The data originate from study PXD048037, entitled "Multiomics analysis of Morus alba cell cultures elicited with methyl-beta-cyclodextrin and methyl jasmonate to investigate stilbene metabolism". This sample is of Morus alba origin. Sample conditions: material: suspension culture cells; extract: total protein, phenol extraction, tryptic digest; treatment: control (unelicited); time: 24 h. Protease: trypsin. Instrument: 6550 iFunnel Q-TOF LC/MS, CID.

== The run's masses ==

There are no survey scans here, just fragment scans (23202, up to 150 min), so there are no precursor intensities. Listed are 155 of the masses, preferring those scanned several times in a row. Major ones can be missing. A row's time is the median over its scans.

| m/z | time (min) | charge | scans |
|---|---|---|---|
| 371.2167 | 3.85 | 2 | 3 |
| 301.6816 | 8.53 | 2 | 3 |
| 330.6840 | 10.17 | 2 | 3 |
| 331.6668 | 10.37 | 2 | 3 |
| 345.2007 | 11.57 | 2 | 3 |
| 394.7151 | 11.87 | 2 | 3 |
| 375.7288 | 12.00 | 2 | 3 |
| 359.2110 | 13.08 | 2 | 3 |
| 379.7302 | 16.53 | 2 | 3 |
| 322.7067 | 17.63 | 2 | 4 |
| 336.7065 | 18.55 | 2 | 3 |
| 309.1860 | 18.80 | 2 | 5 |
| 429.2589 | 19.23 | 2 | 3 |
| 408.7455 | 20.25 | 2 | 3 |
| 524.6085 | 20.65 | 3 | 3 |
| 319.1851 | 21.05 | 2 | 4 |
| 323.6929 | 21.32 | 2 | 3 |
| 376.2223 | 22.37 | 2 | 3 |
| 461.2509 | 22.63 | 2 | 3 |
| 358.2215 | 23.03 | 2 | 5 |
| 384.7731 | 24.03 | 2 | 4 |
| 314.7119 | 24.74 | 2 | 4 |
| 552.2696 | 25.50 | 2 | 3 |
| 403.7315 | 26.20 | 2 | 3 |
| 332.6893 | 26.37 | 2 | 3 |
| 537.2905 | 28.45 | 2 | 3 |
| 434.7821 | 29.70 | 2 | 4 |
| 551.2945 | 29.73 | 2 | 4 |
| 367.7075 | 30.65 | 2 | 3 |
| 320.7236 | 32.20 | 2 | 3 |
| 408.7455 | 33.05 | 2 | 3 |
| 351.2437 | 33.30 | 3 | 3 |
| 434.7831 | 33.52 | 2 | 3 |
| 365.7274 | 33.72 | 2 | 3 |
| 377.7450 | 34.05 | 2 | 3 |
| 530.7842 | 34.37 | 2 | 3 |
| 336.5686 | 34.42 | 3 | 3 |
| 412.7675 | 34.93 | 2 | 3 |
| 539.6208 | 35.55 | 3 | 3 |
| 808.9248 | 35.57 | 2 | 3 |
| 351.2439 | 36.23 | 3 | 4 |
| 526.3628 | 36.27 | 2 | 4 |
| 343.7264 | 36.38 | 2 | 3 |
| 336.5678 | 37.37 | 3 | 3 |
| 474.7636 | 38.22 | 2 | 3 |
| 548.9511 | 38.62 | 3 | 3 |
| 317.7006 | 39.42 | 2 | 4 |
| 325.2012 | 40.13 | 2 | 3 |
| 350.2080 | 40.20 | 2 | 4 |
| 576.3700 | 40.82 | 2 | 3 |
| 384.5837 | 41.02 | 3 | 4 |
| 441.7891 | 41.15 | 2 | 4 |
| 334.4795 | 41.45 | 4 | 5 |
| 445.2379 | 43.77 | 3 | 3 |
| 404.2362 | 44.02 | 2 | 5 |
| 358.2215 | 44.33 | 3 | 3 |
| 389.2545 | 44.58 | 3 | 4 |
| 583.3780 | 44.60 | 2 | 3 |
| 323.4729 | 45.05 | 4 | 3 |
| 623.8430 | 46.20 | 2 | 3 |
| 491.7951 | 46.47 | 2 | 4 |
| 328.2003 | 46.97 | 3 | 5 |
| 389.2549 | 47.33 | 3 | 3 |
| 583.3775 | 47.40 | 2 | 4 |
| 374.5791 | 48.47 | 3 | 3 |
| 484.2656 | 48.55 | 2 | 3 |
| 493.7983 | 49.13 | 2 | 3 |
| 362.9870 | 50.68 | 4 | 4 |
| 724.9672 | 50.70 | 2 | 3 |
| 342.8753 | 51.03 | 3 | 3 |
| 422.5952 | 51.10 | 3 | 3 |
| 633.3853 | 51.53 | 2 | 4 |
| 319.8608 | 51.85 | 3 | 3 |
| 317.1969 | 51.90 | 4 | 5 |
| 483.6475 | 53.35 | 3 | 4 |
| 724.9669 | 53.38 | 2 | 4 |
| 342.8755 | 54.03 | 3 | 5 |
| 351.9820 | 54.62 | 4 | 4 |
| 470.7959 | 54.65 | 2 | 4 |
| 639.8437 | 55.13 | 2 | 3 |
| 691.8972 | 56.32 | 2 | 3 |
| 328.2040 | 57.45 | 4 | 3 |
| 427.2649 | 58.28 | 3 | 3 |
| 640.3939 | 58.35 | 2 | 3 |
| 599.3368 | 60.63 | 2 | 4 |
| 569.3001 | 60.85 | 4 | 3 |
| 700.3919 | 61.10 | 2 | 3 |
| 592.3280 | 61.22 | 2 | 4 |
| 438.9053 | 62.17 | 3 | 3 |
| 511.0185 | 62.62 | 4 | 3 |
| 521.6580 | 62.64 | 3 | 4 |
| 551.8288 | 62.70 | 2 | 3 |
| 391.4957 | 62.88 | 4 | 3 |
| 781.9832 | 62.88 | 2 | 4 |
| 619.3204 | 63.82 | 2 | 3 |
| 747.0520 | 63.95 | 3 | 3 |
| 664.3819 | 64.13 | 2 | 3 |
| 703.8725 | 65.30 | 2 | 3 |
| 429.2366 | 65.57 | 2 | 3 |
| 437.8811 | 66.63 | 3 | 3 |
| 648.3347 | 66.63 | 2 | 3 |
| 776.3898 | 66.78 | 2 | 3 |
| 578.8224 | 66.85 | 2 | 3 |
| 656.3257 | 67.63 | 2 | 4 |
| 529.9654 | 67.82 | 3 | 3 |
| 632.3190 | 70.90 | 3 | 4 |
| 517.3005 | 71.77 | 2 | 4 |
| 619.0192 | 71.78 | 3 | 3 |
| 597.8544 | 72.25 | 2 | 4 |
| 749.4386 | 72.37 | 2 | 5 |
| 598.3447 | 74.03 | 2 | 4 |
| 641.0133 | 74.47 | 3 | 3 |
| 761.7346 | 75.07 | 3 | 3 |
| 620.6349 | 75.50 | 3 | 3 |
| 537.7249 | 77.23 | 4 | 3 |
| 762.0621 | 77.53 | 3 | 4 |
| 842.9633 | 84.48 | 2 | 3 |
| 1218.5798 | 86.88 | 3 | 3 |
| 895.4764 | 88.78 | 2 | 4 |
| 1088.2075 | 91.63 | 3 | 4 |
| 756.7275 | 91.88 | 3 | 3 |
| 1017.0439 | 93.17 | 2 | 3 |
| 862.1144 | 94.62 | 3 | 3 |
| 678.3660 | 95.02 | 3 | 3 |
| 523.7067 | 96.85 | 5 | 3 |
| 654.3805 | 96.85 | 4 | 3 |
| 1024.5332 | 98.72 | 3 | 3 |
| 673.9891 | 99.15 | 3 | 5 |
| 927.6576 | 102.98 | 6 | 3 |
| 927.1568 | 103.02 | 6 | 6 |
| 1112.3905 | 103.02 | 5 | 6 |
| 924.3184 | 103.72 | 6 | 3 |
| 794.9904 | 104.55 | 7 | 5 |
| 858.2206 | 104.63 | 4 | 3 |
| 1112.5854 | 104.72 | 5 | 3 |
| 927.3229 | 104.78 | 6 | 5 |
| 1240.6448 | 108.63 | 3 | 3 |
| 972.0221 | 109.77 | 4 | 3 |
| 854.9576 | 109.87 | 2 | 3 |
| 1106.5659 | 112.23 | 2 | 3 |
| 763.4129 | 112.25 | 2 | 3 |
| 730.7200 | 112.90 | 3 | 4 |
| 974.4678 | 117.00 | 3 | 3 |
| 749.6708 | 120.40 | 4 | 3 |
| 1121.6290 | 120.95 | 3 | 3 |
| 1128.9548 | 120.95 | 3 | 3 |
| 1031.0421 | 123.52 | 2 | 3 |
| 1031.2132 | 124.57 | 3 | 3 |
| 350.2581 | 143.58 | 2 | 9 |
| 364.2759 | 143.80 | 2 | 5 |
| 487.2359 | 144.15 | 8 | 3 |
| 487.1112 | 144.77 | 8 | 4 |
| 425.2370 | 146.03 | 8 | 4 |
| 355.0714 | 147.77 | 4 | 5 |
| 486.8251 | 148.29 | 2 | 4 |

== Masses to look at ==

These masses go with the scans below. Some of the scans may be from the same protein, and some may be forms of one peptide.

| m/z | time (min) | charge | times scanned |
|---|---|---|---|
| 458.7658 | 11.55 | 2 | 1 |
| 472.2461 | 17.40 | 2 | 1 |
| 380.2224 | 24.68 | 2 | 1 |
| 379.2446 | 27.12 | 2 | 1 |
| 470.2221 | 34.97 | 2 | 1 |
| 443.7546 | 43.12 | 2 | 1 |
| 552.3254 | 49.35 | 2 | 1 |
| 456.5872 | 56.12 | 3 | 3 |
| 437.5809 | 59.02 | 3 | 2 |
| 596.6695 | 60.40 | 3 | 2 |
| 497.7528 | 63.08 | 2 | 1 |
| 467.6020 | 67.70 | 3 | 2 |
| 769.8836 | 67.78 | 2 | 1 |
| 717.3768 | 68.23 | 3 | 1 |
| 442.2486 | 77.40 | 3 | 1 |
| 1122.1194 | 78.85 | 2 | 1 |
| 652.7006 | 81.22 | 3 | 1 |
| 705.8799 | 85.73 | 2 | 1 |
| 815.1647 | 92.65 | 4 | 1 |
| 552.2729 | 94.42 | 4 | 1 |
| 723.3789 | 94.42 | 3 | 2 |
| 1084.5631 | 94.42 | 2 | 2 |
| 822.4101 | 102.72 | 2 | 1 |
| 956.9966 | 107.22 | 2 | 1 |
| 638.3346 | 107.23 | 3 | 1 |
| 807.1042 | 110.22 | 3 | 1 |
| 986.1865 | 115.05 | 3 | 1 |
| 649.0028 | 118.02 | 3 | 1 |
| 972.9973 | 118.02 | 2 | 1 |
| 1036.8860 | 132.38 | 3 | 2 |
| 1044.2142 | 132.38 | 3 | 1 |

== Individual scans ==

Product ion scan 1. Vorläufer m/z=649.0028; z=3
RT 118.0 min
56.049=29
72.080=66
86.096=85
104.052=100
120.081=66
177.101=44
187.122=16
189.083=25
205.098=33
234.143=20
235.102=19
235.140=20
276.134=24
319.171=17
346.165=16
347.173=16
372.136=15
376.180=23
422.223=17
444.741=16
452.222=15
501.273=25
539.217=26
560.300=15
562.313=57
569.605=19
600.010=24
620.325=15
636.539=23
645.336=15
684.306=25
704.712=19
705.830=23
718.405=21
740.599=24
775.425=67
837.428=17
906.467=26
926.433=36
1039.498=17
Identified fragments: 104.05 = immonium M, 86.10 = immonium L/I, 775.43 = y9, 72.08 = immonium V, 120.08 = immonium F, 562.31 = y6, 177.10 = a2, 926.43 = b9, 205.10 = b2, 906.47 = y10, 501.27 = y11-H2O 2+, 276.13 = b3, 718.41 = y8, 234.14 = y2
Potential peptides:
1) GFAGFAIDFLMGGVSAAVSK | fairly confident, 90%

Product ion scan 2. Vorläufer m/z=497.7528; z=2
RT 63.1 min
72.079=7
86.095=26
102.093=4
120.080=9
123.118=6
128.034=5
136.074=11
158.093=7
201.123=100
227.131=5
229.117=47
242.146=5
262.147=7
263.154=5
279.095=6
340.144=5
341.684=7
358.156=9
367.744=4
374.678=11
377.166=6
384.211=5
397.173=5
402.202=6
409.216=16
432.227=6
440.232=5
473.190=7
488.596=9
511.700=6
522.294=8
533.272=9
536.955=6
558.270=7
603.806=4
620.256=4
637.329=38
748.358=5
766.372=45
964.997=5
Identified fragments: 201.12 = a2, 229.12 = b2, 766.37 = y6, 637.33 = y5, 86.10 = immonium L/I, 409.22 = y3, 374.68 = y6-H2O 2+, 120.08 = immonium F, 358.16 = b3, 522.29 = y4, 158.09 = y1-NH3, 262.15 = y2, 473.19 = b4, 748.36 = y6-H2O, 340.14 = b3-H2O, 440.23 = y7 2+
Potential peptides:
1) DLEDLFSR | fairly confident, 90%

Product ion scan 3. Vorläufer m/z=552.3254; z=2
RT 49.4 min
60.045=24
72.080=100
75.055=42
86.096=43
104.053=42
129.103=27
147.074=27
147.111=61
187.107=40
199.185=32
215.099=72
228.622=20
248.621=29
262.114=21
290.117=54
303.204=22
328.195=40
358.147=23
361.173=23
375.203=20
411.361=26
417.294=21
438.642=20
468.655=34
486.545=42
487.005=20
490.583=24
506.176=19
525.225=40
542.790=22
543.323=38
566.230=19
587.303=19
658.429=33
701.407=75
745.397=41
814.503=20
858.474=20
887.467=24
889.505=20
Identified fragments: none
Potential peptides: unidentified

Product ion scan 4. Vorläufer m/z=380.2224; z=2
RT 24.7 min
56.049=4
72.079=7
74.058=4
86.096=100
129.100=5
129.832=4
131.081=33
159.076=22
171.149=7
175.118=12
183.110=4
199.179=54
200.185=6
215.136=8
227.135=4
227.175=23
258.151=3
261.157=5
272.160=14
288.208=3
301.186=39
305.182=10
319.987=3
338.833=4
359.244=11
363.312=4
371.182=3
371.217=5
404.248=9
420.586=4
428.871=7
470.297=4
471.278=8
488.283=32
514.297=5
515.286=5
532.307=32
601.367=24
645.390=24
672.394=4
Identified fragments: 86.10 = immonium L/I, 301.19 = y5 2+, 131.08 = a2, 488.28 = y4, 601.37 = y5, 159.08 = b2, 272.16 = b3, 175.12 = y1, 359.24 = y3, 371.22 = prec-H2O 2+
Potential peptides:
1) SAIEAIR | confident, 99%

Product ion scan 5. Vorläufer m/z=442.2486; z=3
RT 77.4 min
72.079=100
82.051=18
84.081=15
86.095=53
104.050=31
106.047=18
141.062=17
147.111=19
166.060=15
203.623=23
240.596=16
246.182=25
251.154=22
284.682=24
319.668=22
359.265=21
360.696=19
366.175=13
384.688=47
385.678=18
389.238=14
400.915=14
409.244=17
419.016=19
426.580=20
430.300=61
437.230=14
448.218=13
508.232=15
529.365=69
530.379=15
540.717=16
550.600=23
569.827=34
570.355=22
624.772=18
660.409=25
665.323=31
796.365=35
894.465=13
Identified fragments: 72.08 = immonium V, 529.37 = y5, 430.30 = y4, 86.10 = immonium L/I, 796.37 = b7, 569.83 = y10 2+, 665.32 = b6, 104.05 = immonium M, 660.41 = y6, 246.18 = y2, 359.27 = y3, 147.11 = y1, 84.08 = immonium K-NH3, 448.22 = b8 2+, 366.18 = internal DIH
Potential peptides:
1) ADIHDLMVAIVK | confident, 99%

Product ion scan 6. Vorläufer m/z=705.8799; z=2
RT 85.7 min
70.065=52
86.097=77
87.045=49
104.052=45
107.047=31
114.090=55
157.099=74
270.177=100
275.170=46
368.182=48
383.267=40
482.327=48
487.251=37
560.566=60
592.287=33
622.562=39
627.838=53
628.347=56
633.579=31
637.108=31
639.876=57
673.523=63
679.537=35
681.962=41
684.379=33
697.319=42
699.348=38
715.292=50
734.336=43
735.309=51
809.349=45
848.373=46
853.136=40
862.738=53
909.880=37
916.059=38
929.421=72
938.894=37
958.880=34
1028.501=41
Identified fragments: 270.18 = b2, 86.10 = immonium L/I, 157.10 = b1, 929.42 = y8, 627.84 = y11 2+, 715.29 = y6, 482.33 = b4, 1028.50 = y9, 383.27 = b3
Potential peptides:
1) [Carbamyl]-LLLVTLGEHGC[Carbamidomethyl]R | tentative, 40%
2) something unlisted | tentative, 60%

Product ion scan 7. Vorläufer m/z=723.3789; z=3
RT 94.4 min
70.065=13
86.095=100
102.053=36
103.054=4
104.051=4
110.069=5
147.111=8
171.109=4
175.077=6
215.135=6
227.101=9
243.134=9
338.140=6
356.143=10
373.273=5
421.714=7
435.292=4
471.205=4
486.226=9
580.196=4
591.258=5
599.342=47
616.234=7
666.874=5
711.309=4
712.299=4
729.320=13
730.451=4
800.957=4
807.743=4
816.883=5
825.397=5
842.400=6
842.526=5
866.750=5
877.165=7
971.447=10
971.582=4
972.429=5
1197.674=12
Identified fragments: 86.10 = immonium L/I, 599.34 = y10 2+, 102.05 = immonium E, 729.32 = b7, 70.07 = immonium P, 1197.67 = y10, 356.14 = internal EPE, 971.45 = b9, 227.10 = internal EP, 243.13 = internal LE, 147.11 = y1, 616.23 = b6, 842.40 = b8, 373.27 = y3, 825.40 = b8-NH3, 842.53 = y7, 971.58 = y8, 712.30 = b7-NH3, 104.05 = immonium M, 711.31 = b7-H2O
Potential peptides:
1) NPSADMLLEPEELNLELIK | fairly confident, 90%

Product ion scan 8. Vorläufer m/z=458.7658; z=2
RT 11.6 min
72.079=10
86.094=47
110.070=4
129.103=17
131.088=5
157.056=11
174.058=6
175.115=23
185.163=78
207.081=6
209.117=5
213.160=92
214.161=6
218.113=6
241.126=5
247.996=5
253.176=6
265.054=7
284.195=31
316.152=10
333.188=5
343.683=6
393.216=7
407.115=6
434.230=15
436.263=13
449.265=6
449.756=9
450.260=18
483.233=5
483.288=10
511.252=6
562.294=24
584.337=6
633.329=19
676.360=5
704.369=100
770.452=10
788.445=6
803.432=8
Identified fragments: 704.37 = y7, 213.16 = b2, 185.16 = a2, 86.09 = immonium L/I, 284.20 = b3, 562.29 = y5, 633.33 = y6, 434.23 = y4, 72.08 = immonium V, 483.29 = b5, 449.76 = prec-H2O 2+, 803.43 = y8, 393.22 = y8-H2O 2+, 584.34 = b6, 343.68 = y7-H2O 2+, 333.19 = y3
Potential peptides:
1) LVAAQTGTR | confident, 99%

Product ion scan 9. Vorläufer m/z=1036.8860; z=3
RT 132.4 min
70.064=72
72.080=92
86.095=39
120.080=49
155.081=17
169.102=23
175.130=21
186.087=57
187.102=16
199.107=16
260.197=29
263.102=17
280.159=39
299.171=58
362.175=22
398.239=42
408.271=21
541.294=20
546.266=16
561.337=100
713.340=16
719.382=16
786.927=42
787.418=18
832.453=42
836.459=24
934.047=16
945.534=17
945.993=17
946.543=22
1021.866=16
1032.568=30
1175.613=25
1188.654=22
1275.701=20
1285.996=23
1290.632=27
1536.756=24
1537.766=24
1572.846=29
Identified fragments: 561.34 = y5, 72.08 = immonium V, 70.06 = immonium P, 299.17 = b3, 186.09 = b2, 120.08 = immonium F, 786.93 = y16 2+, 832.45 = y8, 398.24 = b4, 86.10 = immonium L/I, 1032.57 = y10, 260.20 = y2, 1572.85 = y16, 1290.63 = b12, 1175.61 = b11, 1537.77 = b14 isotope, 836.46 = y17 2+, 1536.76 = b14, 1188.65 = y12, 541.29 = internal PTVSGV, 1275.70 = y13, 155.08 = internal PG, 945.53 = y9, 263.10 = internal DF, 199.11 = internal PT
Potential peptides:
1) GQIVSFGEMLIDFVPTVSGVSLAEAPGFLK | fairly confident, 90%

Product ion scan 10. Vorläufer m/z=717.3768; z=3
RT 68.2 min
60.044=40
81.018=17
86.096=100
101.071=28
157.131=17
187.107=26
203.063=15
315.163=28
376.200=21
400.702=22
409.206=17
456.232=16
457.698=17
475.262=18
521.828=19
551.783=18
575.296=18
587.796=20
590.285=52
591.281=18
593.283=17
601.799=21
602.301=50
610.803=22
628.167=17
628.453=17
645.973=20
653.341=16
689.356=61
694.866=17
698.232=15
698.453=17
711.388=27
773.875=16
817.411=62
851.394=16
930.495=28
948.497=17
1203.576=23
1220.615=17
Identified fragments: 86.10 = immonium L/I, 817.41 = y8, 689.36 = y7, 590.29 = y6, 602.30 = b11-NH3 2+, 60.04 = a1, 101.07 = immonium Q, 315.16 = internal INS, 930.50 = y9, 187.11 = internal VS, 1203.58 = b11-NH3, 610.80 = b11 2+, 400.70 = y8-NH3 2+, 376.20 = y4, 601.80 = y12 2+, 575.30 = b10 2+, 475.26 = y5, 593.28 = y12-NH3 2+, 409.21 = y8 2+, 1220.62 = b11, 948.50 = b8, 203.06 = b2
Potential peptides:
1) SDLKDLYINSAIQVDVSGGR | fairly confident, 90%

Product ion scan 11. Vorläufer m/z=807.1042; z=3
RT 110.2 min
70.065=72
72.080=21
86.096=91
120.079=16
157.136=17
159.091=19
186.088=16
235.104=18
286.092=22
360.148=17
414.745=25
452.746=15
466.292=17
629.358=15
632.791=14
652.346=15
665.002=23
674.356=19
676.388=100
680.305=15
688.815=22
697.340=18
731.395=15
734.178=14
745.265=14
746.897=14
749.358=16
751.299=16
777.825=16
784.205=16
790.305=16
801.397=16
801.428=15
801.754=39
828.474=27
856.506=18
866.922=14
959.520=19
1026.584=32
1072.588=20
Identified fragments: 86.10 = immonium L/I, 70.07 = immonium P, 828.47 = y8, 414.75 = y8 2+, 72.08 = immonium V, 1072.59 = y10, 159.09 = immonium W, 959.52 = y9, 674.36 = b13 2+, 452.75 = b9 2+, 801.43 = prec-NH3 3+
Potential peptides:
1) NVHGVLNAVSWGILMPMGAIIAR | doubtful, 25%
2) something unlisted | leaning, 75%

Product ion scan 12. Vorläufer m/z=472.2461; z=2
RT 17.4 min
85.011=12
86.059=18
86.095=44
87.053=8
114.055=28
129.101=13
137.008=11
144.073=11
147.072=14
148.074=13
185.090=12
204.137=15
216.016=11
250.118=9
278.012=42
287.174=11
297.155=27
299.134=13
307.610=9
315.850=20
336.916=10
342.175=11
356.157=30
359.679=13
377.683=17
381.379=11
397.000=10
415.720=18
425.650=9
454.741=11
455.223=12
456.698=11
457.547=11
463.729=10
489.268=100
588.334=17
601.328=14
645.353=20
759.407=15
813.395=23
Identified fragments: 489.27 = y5, 356.16 = b4, 114.06 = b1, 813.40 = y9-NH3, 645.35 = y7, 86.06 = a1, 415.72 = y9 2+, 588.33 = y6, 759.41 = y8, 204.14 = y2, 129.10 = y1-H2O, 299.13 = b3, 455.22 = b5, 185.09 = b2, 287.17 = y3-H2O, 342.18 = internal ANGV, 463.73 = prec-NH3 2+
Potential peptides:
1) [Acetyl]-AANGVPSTGK | confident, 99%

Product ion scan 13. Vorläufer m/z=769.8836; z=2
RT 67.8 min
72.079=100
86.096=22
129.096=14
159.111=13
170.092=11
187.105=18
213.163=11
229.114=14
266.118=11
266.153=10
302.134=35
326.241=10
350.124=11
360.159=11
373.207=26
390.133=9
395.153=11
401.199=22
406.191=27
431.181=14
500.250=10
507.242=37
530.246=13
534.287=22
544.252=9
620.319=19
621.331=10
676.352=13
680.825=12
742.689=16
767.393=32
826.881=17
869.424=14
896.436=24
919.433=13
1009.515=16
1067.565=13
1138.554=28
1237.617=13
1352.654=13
Identified fragments: 72.08 = immonium V, 507.24 = y5, 302.13 = b3, 767.39 = y7, 1138.55 = y10, 406.19 = y4, 373.21 = a4, 896.44 = y8, 401.20 = b4, 86.10 = immonium L/I, 620.32 = y6, 187.11 = b2, 1009.52 = y9, 159.11 = a2, 919.43 = b8, 1352.65 = y12, 1237.62 = y11, 530.25 = b5
Potential peptides:
1) VSDVELEFLTGSDK | confident, 99%

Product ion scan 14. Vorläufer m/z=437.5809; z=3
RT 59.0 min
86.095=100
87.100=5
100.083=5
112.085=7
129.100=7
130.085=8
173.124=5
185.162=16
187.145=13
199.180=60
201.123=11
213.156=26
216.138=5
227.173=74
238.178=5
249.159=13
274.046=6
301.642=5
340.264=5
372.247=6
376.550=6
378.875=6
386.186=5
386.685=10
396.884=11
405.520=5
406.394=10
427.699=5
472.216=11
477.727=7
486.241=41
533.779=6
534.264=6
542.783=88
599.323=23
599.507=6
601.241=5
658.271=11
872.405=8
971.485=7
Identified fragments: 86.10 = immonium L/I, 542.78 = y10 2+, 227.17 = b2, 199.18 = a2, 486.24 = y9 2+, 599.32 = y11 2+, 201.12 = internal VT, 472.22 = y4, 658.27 = y6, 872.41 = y8, 477.73 = y9-NH3 2+, 971.49 = y9, 533.78 = y10-H2O 2+, 534.26 = y10-NH3 2+, 386.19 = y7 2+, 601.24 = y5, 427.70 = y8-H2O 2+, 340.26 = b3
Potential peptides:
1) LLLVTLGEHGCR | confident, 99%

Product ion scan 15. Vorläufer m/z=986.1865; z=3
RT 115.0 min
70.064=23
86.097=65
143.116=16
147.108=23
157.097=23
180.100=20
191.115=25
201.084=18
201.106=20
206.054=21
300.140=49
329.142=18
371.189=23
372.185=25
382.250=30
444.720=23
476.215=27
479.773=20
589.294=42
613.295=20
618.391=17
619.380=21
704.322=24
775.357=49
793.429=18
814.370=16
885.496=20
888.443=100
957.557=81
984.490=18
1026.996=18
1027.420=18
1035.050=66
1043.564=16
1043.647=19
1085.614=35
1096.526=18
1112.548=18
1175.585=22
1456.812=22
Identified fragments: 888.44 = b9, 957.56 = y9, 1035.05 = y20 2+, 86.10 = immonium L/I, 300.14 = internal PMA, 775.36 = b8, 589.29 = b6, 1085.61 = y10, 476.22 = b5, 191.12 = a2, 372.19 = internal NSGL, 704.32 = b7, 371.19 = internal ADAL, 70.06 = immonium P, 1456.81 = y14, 885.50 = y17 2+, 201.11 = b2-H2O, 793.43 = y15 2+, 618.39 = y6
Potential peptides:
1) AFADALDAIPMALAENSGLQPIETLSAVK | fairly confident, 90%

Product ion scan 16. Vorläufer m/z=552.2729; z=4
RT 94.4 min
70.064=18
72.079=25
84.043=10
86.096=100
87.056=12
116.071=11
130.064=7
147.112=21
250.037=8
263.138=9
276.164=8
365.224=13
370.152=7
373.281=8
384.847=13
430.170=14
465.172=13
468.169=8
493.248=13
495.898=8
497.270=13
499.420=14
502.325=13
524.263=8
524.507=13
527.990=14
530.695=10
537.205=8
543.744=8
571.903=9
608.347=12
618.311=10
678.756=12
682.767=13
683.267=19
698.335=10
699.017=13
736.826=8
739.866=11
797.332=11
Identified fragments: 86.10 = immonium L/I, 147.11 = y1, 70.06 = immonium P, 365.22 = y6 2+, 502.33 = y4, 87.06 = a1, 84.04 = immonium E-H2O, 618.31 = y10 2+, 468.17 = b5-NH3, 373.28 = y3
Potential peptides:
1) NPSADMLLEPEELNLELIK, carrying a calcium ion in place of two protons (+37.947 Da) at an undetermined site | tentative, 40%
2) something unlisted | tentative, 60%

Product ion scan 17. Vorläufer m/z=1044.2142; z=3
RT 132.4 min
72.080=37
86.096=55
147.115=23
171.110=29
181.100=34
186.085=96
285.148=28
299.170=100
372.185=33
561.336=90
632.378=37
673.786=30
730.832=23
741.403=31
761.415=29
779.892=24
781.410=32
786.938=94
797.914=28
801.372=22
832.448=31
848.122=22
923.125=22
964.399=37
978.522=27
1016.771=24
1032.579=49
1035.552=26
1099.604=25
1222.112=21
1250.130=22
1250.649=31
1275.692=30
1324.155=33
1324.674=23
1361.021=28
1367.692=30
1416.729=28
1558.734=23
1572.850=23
Identified fragments: 299.17 = b3, 186.09 = b2, 786.94 = y16 2+, 561.34 = y5, 86.10 = immonium L/I, 1032.58 = y10, 632.38 = y6, 72.08 = immonium V, 832.45 = y8, 1275.69 = y13, 761.42 = y7, 1416.73 = y27 2+, 978.52 = y19 2+, 1572.85 = y16, 1558.73 = b14, 147.12 = y1, 801.37 = b8-NH3, 1250.13 = y24 2+
Potential peptides:
1) GQIVSFGEMLIDFVPTVSGVSLAEAPGFLK plus a sodium ion in place of a proton (+21.982 Da), site not determined | tentative, 40%
2) something unlisted | tentative, 60%

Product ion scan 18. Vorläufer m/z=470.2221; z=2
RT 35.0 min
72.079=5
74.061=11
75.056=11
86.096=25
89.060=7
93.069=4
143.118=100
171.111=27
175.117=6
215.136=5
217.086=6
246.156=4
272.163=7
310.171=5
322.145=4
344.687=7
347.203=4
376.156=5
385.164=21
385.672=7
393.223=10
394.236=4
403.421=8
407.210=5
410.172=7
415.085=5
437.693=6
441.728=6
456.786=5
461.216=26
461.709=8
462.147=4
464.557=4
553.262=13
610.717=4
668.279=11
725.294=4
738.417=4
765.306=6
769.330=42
Identified fragments: 143.12 = a2, 769.33 = y6, 171.11 = b2, 461.22 = prec-H2O 2+, 86.10 = immonium L/I, 385.16 = y6 2+, 553.26 = y4, 668.28 = y5, 393.22 = y3, 461.71 = prec-NH3 2+, 272.16 = b3, 175.12 = y1, 215.14 = internal IT, 246.16 = y2
Potential peptides:
1) GITDC[Carbamidomethyl]FAR | confident, 99%

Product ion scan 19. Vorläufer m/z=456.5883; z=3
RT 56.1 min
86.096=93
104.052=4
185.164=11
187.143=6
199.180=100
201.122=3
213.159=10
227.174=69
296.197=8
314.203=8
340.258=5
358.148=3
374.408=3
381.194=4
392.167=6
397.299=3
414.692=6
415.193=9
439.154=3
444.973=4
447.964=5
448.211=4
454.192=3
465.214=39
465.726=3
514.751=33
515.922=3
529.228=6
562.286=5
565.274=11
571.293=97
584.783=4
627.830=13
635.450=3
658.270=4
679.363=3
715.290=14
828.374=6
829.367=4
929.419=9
Against scan 14, the neutral mass is about 57.02 Da heavier. The peaks in common include scan 14's b2 and b3. Shifted by that mass, divided by the ion's charge: that scan's y4 to 529.23, y5 to 658.27, y6 to 715.29, y7 2+ to 414.69, y8 to 929.42.
Identified fragments: 199.18 = a2, 571.29 = y10 2+, 86.10 = immonium L/I, 227.17 = b2, 465.21 = y8 2+, 514.75 = y9 2+, 715.29 = y6, 627.83 = y11 2+, 185.16 = internal LV-CO, 213.16 = internal LV, 929.42 = y8, 828.37 = y7, 392.17 = y3, 529.23 = y4, 414.69 = y7 2+, 562.29 = y10-H2O 2+, 340.26 = b3, 658.27 = y5, 381.19 = y10 3+, 358.15 = y6 2+, 635.45 = b6-H2O, 201.12 = internal VT
Potential peptides:
1) LLLVTLGEHGC[Carbamidomethyl]R | confident, 99%

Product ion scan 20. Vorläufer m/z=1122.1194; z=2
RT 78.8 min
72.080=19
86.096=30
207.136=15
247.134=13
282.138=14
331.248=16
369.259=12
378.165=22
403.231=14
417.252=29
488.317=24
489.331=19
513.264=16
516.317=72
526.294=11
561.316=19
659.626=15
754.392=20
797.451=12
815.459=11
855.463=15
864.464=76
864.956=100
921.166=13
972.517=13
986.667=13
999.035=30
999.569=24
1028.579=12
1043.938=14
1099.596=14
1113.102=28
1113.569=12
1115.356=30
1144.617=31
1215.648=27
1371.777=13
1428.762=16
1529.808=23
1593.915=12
Identified fragments: 864.46 = y19 2+, 516.32 = b5, 1144.62 = y12, 86.10 = immonium L/I, 999.04 = y22 2+, 1113.10 = prec-H2O 2+, 1215.65 = y13, 488.32 = a5, 1529.81 = y17, 72.08 = immonium V, 561.32 = y5, 1428.76 = y16, 513.26 = internal PTTGGV, 855.46 = y19-H2O 2+, 1099.60 = b12, 403.23 = b4, 797.45 = b8-H2O, 1028.58 = b11, 815.46 = b8
Potential peptides:
1) VFVGLPTTGGVAPAATTAATELAK | fairly confident, 90%

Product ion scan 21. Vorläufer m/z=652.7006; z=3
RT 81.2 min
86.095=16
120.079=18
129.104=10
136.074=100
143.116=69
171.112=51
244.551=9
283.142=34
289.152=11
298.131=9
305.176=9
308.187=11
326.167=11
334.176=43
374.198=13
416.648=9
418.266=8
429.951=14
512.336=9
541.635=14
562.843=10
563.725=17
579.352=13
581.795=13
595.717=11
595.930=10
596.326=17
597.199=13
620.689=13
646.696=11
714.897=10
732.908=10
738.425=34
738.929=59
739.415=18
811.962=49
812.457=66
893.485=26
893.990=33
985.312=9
Identified fragments: 136.07 = immonium Y, 143.12 = a2, 812.46 = y15 2+ isotope, 738.93 = y14 2+ isotope, 171.11 = b2, 811.96 = y15 2+, 334.18 = b3, 738.43 = y14 2+, 893.99 = y16 2+ isotope, 893.49 = y16 2+, 120.08 = immonium F, 86.10 = immonium L/I, 646.70 = prec-H2O 3+, 562.84 = y11-H2O 2+, 129.10 = y1-H2O, 305.18 = y3, 418.27 = y4
Potential peptides:
1) GLYFGLYDSVKPVVLTGK | fairly confident, 90%

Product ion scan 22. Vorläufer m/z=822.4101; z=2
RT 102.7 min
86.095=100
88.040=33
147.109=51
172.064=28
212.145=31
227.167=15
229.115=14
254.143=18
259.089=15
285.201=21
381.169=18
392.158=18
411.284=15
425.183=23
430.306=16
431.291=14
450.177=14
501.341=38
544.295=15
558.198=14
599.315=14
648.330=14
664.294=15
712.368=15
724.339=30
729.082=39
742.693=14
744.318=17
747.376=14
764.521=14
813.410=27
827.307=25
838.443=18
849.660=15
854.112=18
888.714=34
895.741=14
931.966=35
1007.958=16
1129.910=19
Identified fragments: 86.10 = immonium L/I, 501.34 = y5, 88.04 = immonium D, 813.41 = prec-H2O 2+, 430.31 = y4, 450.18 = b8 2+, 599.32 = y11-H2O 2+, 558.20 = b5
Potential peptides:
1) [Formyl]-LGDDEFGHMLAGILK | doubtful, 35%
2) something unlisted | leaning, 65%

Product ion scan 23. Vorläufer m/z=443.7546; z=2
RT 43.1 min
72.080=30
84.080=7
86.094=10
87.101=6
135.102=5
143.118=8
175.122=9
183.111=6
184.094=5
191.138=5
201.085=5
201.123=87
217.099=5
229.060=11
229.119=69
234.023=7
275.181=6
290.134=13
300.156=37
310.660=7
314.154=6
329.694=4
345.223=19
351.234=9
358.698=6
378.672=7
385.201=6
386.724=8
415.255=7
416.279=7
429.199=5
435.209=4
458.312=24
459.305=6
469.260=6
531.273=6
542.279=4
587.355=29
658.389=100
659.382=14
Identified fragments: 658.39 = y6, 201.12 = a2, 229.12 = b2, 300.16 = b3, 72.08 = immonium V, 587.36 = y5, 458.31 = y4, 345.22 = y3, 86.09 = immonium L/I, 175.12 = y1, 201.09 = internal AE, 429.20 = b4, 542.28 = b5, 329.69 = y6 2+
Potential peptides:
1) DLAEIAVR | confident, 98%

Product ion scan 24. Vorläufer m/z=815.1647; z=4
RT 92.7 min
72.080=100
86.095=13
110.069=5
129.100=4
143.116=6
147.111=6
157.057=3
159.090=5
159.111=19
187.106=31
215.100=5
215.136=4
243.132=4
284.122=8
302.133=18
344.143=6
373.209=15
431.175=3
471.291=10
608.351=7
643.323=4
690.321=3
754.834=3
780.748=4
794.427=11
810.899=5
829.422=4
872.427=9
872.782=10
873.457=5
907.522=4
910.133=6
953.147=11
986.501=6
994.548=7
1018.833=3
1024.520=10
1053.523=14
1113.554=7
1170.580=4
Identified fragments: 72.08 = immonium V, 187.11 = b2, 159.11 = a2, 302.13 = b3, 1053.52 = y28 3+, 86.10 = immonium L/I, 953.15 = y25 3+, 794.43 = y6, 1024.52 = y27 3+, 471.29 = y4, 872.43 = y23 3+, 284.12 = b3-H2O, 608.35 = y5, 1113.55 = y20 2+, 994.55 = y8, 344.14 = internal DVE, 147.11 = y1, 910.13 = y24 3+, 110.07 = immonium H, 159.09 = immonium W, 810.90 = prec-NH3 4+, 907.52 = y7, 243.13 = internal EL, 829.42 = y22 3+, 643.32 = b6, 431.18 = internal SDVE
Potential peptides:
1) VSDVELEFLTGSDKIDDESALSLWHPNLK | confident, 99%

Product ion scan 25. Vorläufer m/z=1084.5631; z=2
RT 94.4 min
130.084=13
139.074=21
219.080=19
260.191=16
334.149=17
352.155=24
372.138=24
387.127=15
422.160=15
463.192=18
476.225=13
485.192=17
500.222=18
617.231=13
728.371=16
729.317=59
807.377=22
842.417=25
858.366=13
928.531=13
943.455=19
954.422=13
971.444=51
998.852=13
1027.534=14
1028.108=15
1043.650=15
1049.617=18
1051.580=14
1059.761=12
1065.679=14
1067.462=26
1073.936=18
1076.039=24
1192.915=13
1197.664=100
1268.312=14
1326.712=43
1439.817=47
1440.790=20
Same neutral mass as scan 7, at another charge and at about the same time. Shared peaks include that scan's b7, b8, b9 and y10.
Identified fragments: 1197.66 = y10, 729.32 = b7, 971.44 = b9, 1439.82 = y12, 1326.71 = y11, 842.42 = b8, 352.16 = b4-H2O, 1076.04 = prec-NH3 2+, 943.46 = a9, 485.19 = b5, 260.19 = y2, 1027.53 = y18 2+, 130.08 = y1-NH3, 954.42 = b9-NH3
Potential peptides:
1) NPSADMLLEPEELNLELIK | fairly confident, 90%

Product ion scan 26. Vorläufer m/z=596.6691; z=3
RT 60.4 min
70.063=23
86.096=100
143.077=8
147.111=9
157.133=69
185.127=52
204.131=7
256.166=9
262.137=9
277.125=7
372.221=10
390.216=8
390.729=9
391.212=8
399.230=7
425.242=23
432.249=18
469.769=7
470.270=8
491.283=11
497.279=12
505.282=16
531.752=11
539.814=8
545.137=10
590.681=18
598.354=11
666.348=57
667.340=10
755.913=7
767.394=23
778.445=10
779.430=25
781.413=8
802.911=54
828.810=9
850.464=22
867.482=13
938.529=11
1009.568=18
Identified fragments: 86.10 = immonium L/I, 779.43 = y7, 70.06 = immonium P, 850.46 = y8, 1009.57 = b11, 867.48 = b9, 938.53 = b10, 390.22 = y7 2+
Potential peptides:
1) ANPLATVLSAATLLKSM[Oxidation]A | tentative, 55%
2) something unlisted | tentative, 45%

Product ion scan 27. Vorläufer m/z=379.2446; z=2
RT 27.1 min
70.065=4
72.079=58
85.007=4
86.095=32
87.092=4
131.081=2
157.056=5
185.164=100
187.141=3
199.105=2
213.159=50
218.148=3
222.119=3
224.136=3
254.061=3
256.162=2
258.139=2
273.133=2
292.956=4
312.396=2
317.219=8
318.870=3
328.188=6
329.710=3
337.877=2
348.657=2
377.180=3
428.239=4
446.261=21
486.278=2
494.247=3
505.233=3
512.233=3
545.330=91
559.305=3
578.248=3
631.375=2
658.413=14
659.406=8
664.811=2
Identified fragments: 185.16 = a2, 545.33 = y5, 72.08 = immonium V, 213.16 = b2, 86.10 = immonium L/I, 446.26 = y4, 658.41 = y6, 317.22 = y3, 328.19 = internal VEV, 218.15 = y2, 329.71 = y6 2+
Potential peptides:
1) VIVEVAK | fairly confident, 95%

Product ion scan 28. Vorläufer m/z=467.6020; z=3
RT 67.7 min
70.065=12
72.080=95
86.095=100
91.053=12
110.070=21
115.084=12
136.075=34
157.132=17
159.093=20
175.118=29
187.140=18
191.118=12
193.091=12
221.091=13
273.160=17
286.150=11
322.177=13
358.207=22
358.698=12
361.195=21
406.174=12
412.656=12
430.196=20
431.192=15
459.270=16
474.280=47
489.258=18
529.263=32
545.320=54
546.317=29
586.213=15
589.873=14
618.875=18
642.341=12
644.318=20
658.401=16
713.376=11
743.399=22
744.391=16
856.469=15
Identified fragments: none
Potential peptides: unassigned

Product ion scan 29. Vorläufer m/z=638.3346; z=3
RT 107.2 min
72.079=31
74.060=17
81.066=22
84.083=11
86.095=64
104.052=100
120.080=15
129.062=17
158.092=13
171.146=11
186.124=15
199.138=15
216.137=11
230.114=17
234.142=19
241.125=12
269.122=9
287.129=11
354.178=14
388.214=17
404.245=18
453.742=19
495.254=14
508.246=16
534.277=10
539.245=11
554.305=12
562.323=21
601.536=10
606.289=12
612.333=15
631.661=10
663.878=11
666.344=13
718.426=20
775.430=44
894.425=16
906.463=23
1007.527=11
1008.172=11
Identified fragments: 104.05 = immonium M, 86.10 = immonium L/I, 775.43 = y9, 72.08 = immonium V, 906.46 = y10, 562.32 = y6, 453.74 = y10 2+, 234.14 = y2, 404.25 = y4, 230.11 = b3, 74.06 = y1 2+, 388.21 = y9 2+, 894.43 = b9, 120.08 = immonium F, 216.14 = y2-H2O, 1007.53 = b10, 269.12 = b4-H2O
Potential peptides:
1) GATGFVVDFLMGGVSAAVSK | fairly confident, 90%

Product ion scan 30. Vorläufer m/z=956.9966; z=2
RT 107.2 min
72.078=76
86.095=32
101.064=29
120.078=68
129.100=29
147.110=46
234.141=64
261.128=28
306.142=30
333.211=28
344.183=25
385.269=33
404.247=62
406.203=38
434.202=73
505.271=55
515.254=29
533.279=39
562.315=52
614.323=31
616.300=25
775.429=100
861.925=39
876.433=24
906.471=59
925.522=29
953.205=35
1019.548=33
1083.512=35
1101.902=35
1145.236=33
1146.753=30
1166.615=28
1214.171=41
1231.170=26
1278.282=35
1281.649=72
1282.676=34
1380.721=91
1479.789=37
The same neutral mass as scan 29, in a different charge state and at about the same time. Shared peaks include that scan's y2, y4, y6, y9 and y10.
Identified fragments: 775.43 = y9, 1380.72 = y14, 72.08 = immonium V, 434.20 = b5, 1281.65 = y13, 234.14 = y2, 404.25 = y4, 906.47 = y10, 505.27 = a6, 562.32 = y6, 147.11 = y1, 533.28 = b6, 1479.79 = y15, 1019.55 = y11, 86.10 = immonium L/I, 614.32 = b7-H2O, 306.14 = internal TGF, 515.25 = b6-H2O, 129.10 = y1-H2O, 333.21 = y3, 1166.62 = y12, 876.43 = b9-H2O
Potential peptides:
1) GATGFVVDFLMGGVSAAVSK | confident, 99%

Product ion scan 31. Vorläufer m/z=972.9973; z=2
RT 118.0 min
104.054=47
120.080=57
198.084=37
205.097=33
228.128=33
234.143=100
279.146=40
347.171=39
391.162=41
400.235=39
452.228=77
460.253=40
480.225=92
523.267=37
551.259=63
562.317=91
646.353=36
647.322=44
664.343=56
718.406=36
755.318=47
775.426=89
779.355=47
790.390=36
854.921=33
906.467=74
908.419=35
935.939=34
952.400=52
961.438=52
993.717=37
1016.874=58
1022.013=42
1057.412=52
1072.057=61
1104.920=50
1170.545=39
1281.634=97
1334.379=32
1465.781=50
Same neutral mass as scan 1, at another charge and at about the same time. Recurring here: that scan's b2, y2, y6, y8, y9 and y10.
Identified fragments: 234.14 = y2, 1281.63 = y13, 480.23 = b5, 562.32 = y6, 775.43 = y9, 452.23 = a5, 906.47 = y10, 551.26 = b6, 120.08 = immonium F, 664.34 = b7, 1465.78 = y15, 104.05 = immonium M, 1170.55 = b11, 347.17 = internal AGFA, 523.27 = a6, 718.41 = y8, 908.42 = b9-H2O, 205.10 = b2
Potential peptides:
1) GFAGFAIDFLMGGVSAAVSK | fairly confident, 90%

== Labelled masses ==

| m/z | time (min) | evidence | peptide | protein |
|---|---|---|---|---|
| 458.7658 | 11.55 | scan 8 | LVAAQTGTR | Ubiquitin-like protein 5 (W9R5S1) |
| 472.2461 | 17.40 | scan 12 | [Acetyl]-AANGVPSTGK | fructokinase (W9RP12) |
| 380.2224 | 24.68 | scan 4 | SAIEAIR | Chaperone protein (W9R4N2) |
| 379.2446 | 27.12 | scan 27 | VIVEVAK | Serine/arginine-rich splicing factor 4 (W9RFT1) |
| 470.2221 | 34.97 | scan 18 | GITDC[Carbamidomethyl]FAR | a variant or close relative of ADP/ATP translocase (W9RQZ1) |
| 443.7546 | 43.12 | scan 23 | DLAEIAVR | T-complex protein 1 subunit epsilon (W9RKH7) |
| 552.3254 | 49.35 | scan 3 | not assigned | - |
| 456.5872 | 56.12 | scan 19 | LLLVTLGEHGC[Carbamidomethyl]R | fructokinase (W9RP12) |
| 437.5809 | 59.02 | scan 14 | LLLVTLGEHGCR | fructokinase (W9RP12) |
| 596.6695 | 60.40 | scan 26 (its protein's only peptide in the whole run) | ANPLATVLSAATLLKSM[Oxidation]A (uncertain) | 3-isopropylmalate dehydrogenase (W9QZF3), if the peptide is right (rests on one peptide) |
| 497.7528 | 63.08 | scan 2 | DLEDLFSR | Serine/arginine-rich splicing factor 4 (W9RFT1) |
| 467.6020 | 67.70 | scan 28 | not assigned | - |
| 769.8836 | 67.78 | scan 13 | VSDVELEFLTGSDK | fructokinase (W9RP12) |
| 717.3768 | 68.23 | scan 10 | SDLKDLYINSAIQVDVSGGR | 40S ribosomal protein S7 (W9R7J6) |
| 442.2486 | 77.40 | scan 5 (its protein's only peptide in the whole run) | ADIHDLMVAIVK | glucan endo-1,3-beta-D-glucosidase (W9RJ06) (rests on one peptide) |
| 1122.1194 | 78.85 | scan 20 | VFVGLPTTGGVAPAATTAATELAK | Phosphate carrier protein (W9R8T3) |
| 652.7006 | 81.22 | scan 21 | GLYFGLYDSVKPVVLTGK | ADP/ATP translocase (W9RQZ1) |
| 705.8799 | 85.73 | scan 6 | [Carbamyl]-LLLVTLGEHGC[Carbamidomethyl]R (only a guess) | fructokinase (W9RP12), if the peptide is right |
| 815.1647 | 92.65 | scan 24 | VSDVELEFLTGSDKIDDESALSLWHPNLK | fructokinase (W9RP12) |
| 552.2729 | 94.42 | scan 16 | NPSADMLLEPEELNLELIK + a calcium ion in place of two protons (+37.947 Da) (site open) (only a guess) | fructokinase (W9RP12), if the peptide is right |
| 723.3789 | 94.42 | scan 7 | NPSADMLLEPEELNLELIK | fructokinase (W9RP12) |
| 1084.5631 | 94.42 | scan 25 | NPSADMLLEPEELNLELIK | fructokinase (W9RP12) |
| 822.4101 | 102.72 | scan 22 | [Formyl]-LGDDEFGHMLAGILK (only a guess) | fructokinase (W9RP12), if the peptide is right |
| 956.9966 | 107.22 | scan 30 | GATGFVVDFLMGGVSAAVSK | a variant or close relative of ADP/ATP translocase (W9RQZ1) |
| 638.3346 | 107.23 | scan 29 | GATGFVVDFLMGGVSAAVSK | a variant or close relative of ADP/ATP translocase (W9RQZ1) |
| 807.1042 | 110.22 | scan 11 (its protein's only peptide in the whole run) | NVHGVLNAVSWGILMPMGAIIAR (only a guess) | Cytochrome b561 and DOMON domain-containing protein (W9QX78), if the peptide is right (rests on one peptide) |
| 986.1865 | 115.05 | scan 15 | AFADALDAIPMALAENSGLQPIETLSAVK | T-complex protein 1 subunit epsilon (W9RKH7) |
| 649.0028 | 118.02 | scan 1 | GFAGFAIDFLMGGVSAAVSK | ADP/ATP translocase (W9RQZ1) |
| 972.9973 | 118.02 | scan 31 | GFAGFAIDFLMGGVSAAVSK | ADP/ATP translocase (W9RQZ1) |
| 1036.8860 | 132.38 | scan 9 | GQIVSFGEMLIDFVPTVSGVSLAEAPGFLK | fructokinase (W9RP12) |
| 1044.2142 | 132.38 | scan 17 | GQIVSFGEMLIDFVPTVSGVSLAEAPGFLK and a sodium ion in place of a proton (+21.982 Da), position not fixed by the fragments (only a guess) | fructokinase (W9RP12), if the peptide is right |

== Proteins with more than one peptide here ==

- Scans 1, 18, 21, 29, 30 and 31: 4 peptides of ADP/ATP translocase (L484_015275, W9RQZ1, Morus notabilis) or of its close relatives.
- Scans 2 and 27: 2 peptides of Serine/arginine-rich splicing factor 4 (L484_017255, W9RFT1, Morus notabilis). These scans cover residues 26-33 and 74-80 of its 313 residues.
- Scans 7, 9, 12, 13, 14, 19, 24 and 25: 6 peptides of fructokinase (L484_003616, W9RP12, Morus notabilis). These scans cover residues 2-41, 118-136 and 204-244 of its 330 residues. Scans 6, 16, 17 and 22 may belong here too.
- Scans 15 and 23: 2 peptides of T-complex protein 1 subunit epsilon (L484_027635, W9RKH7, Morus notabilis). These scans cover residues 180-187 and 461-489 of its 550 residues.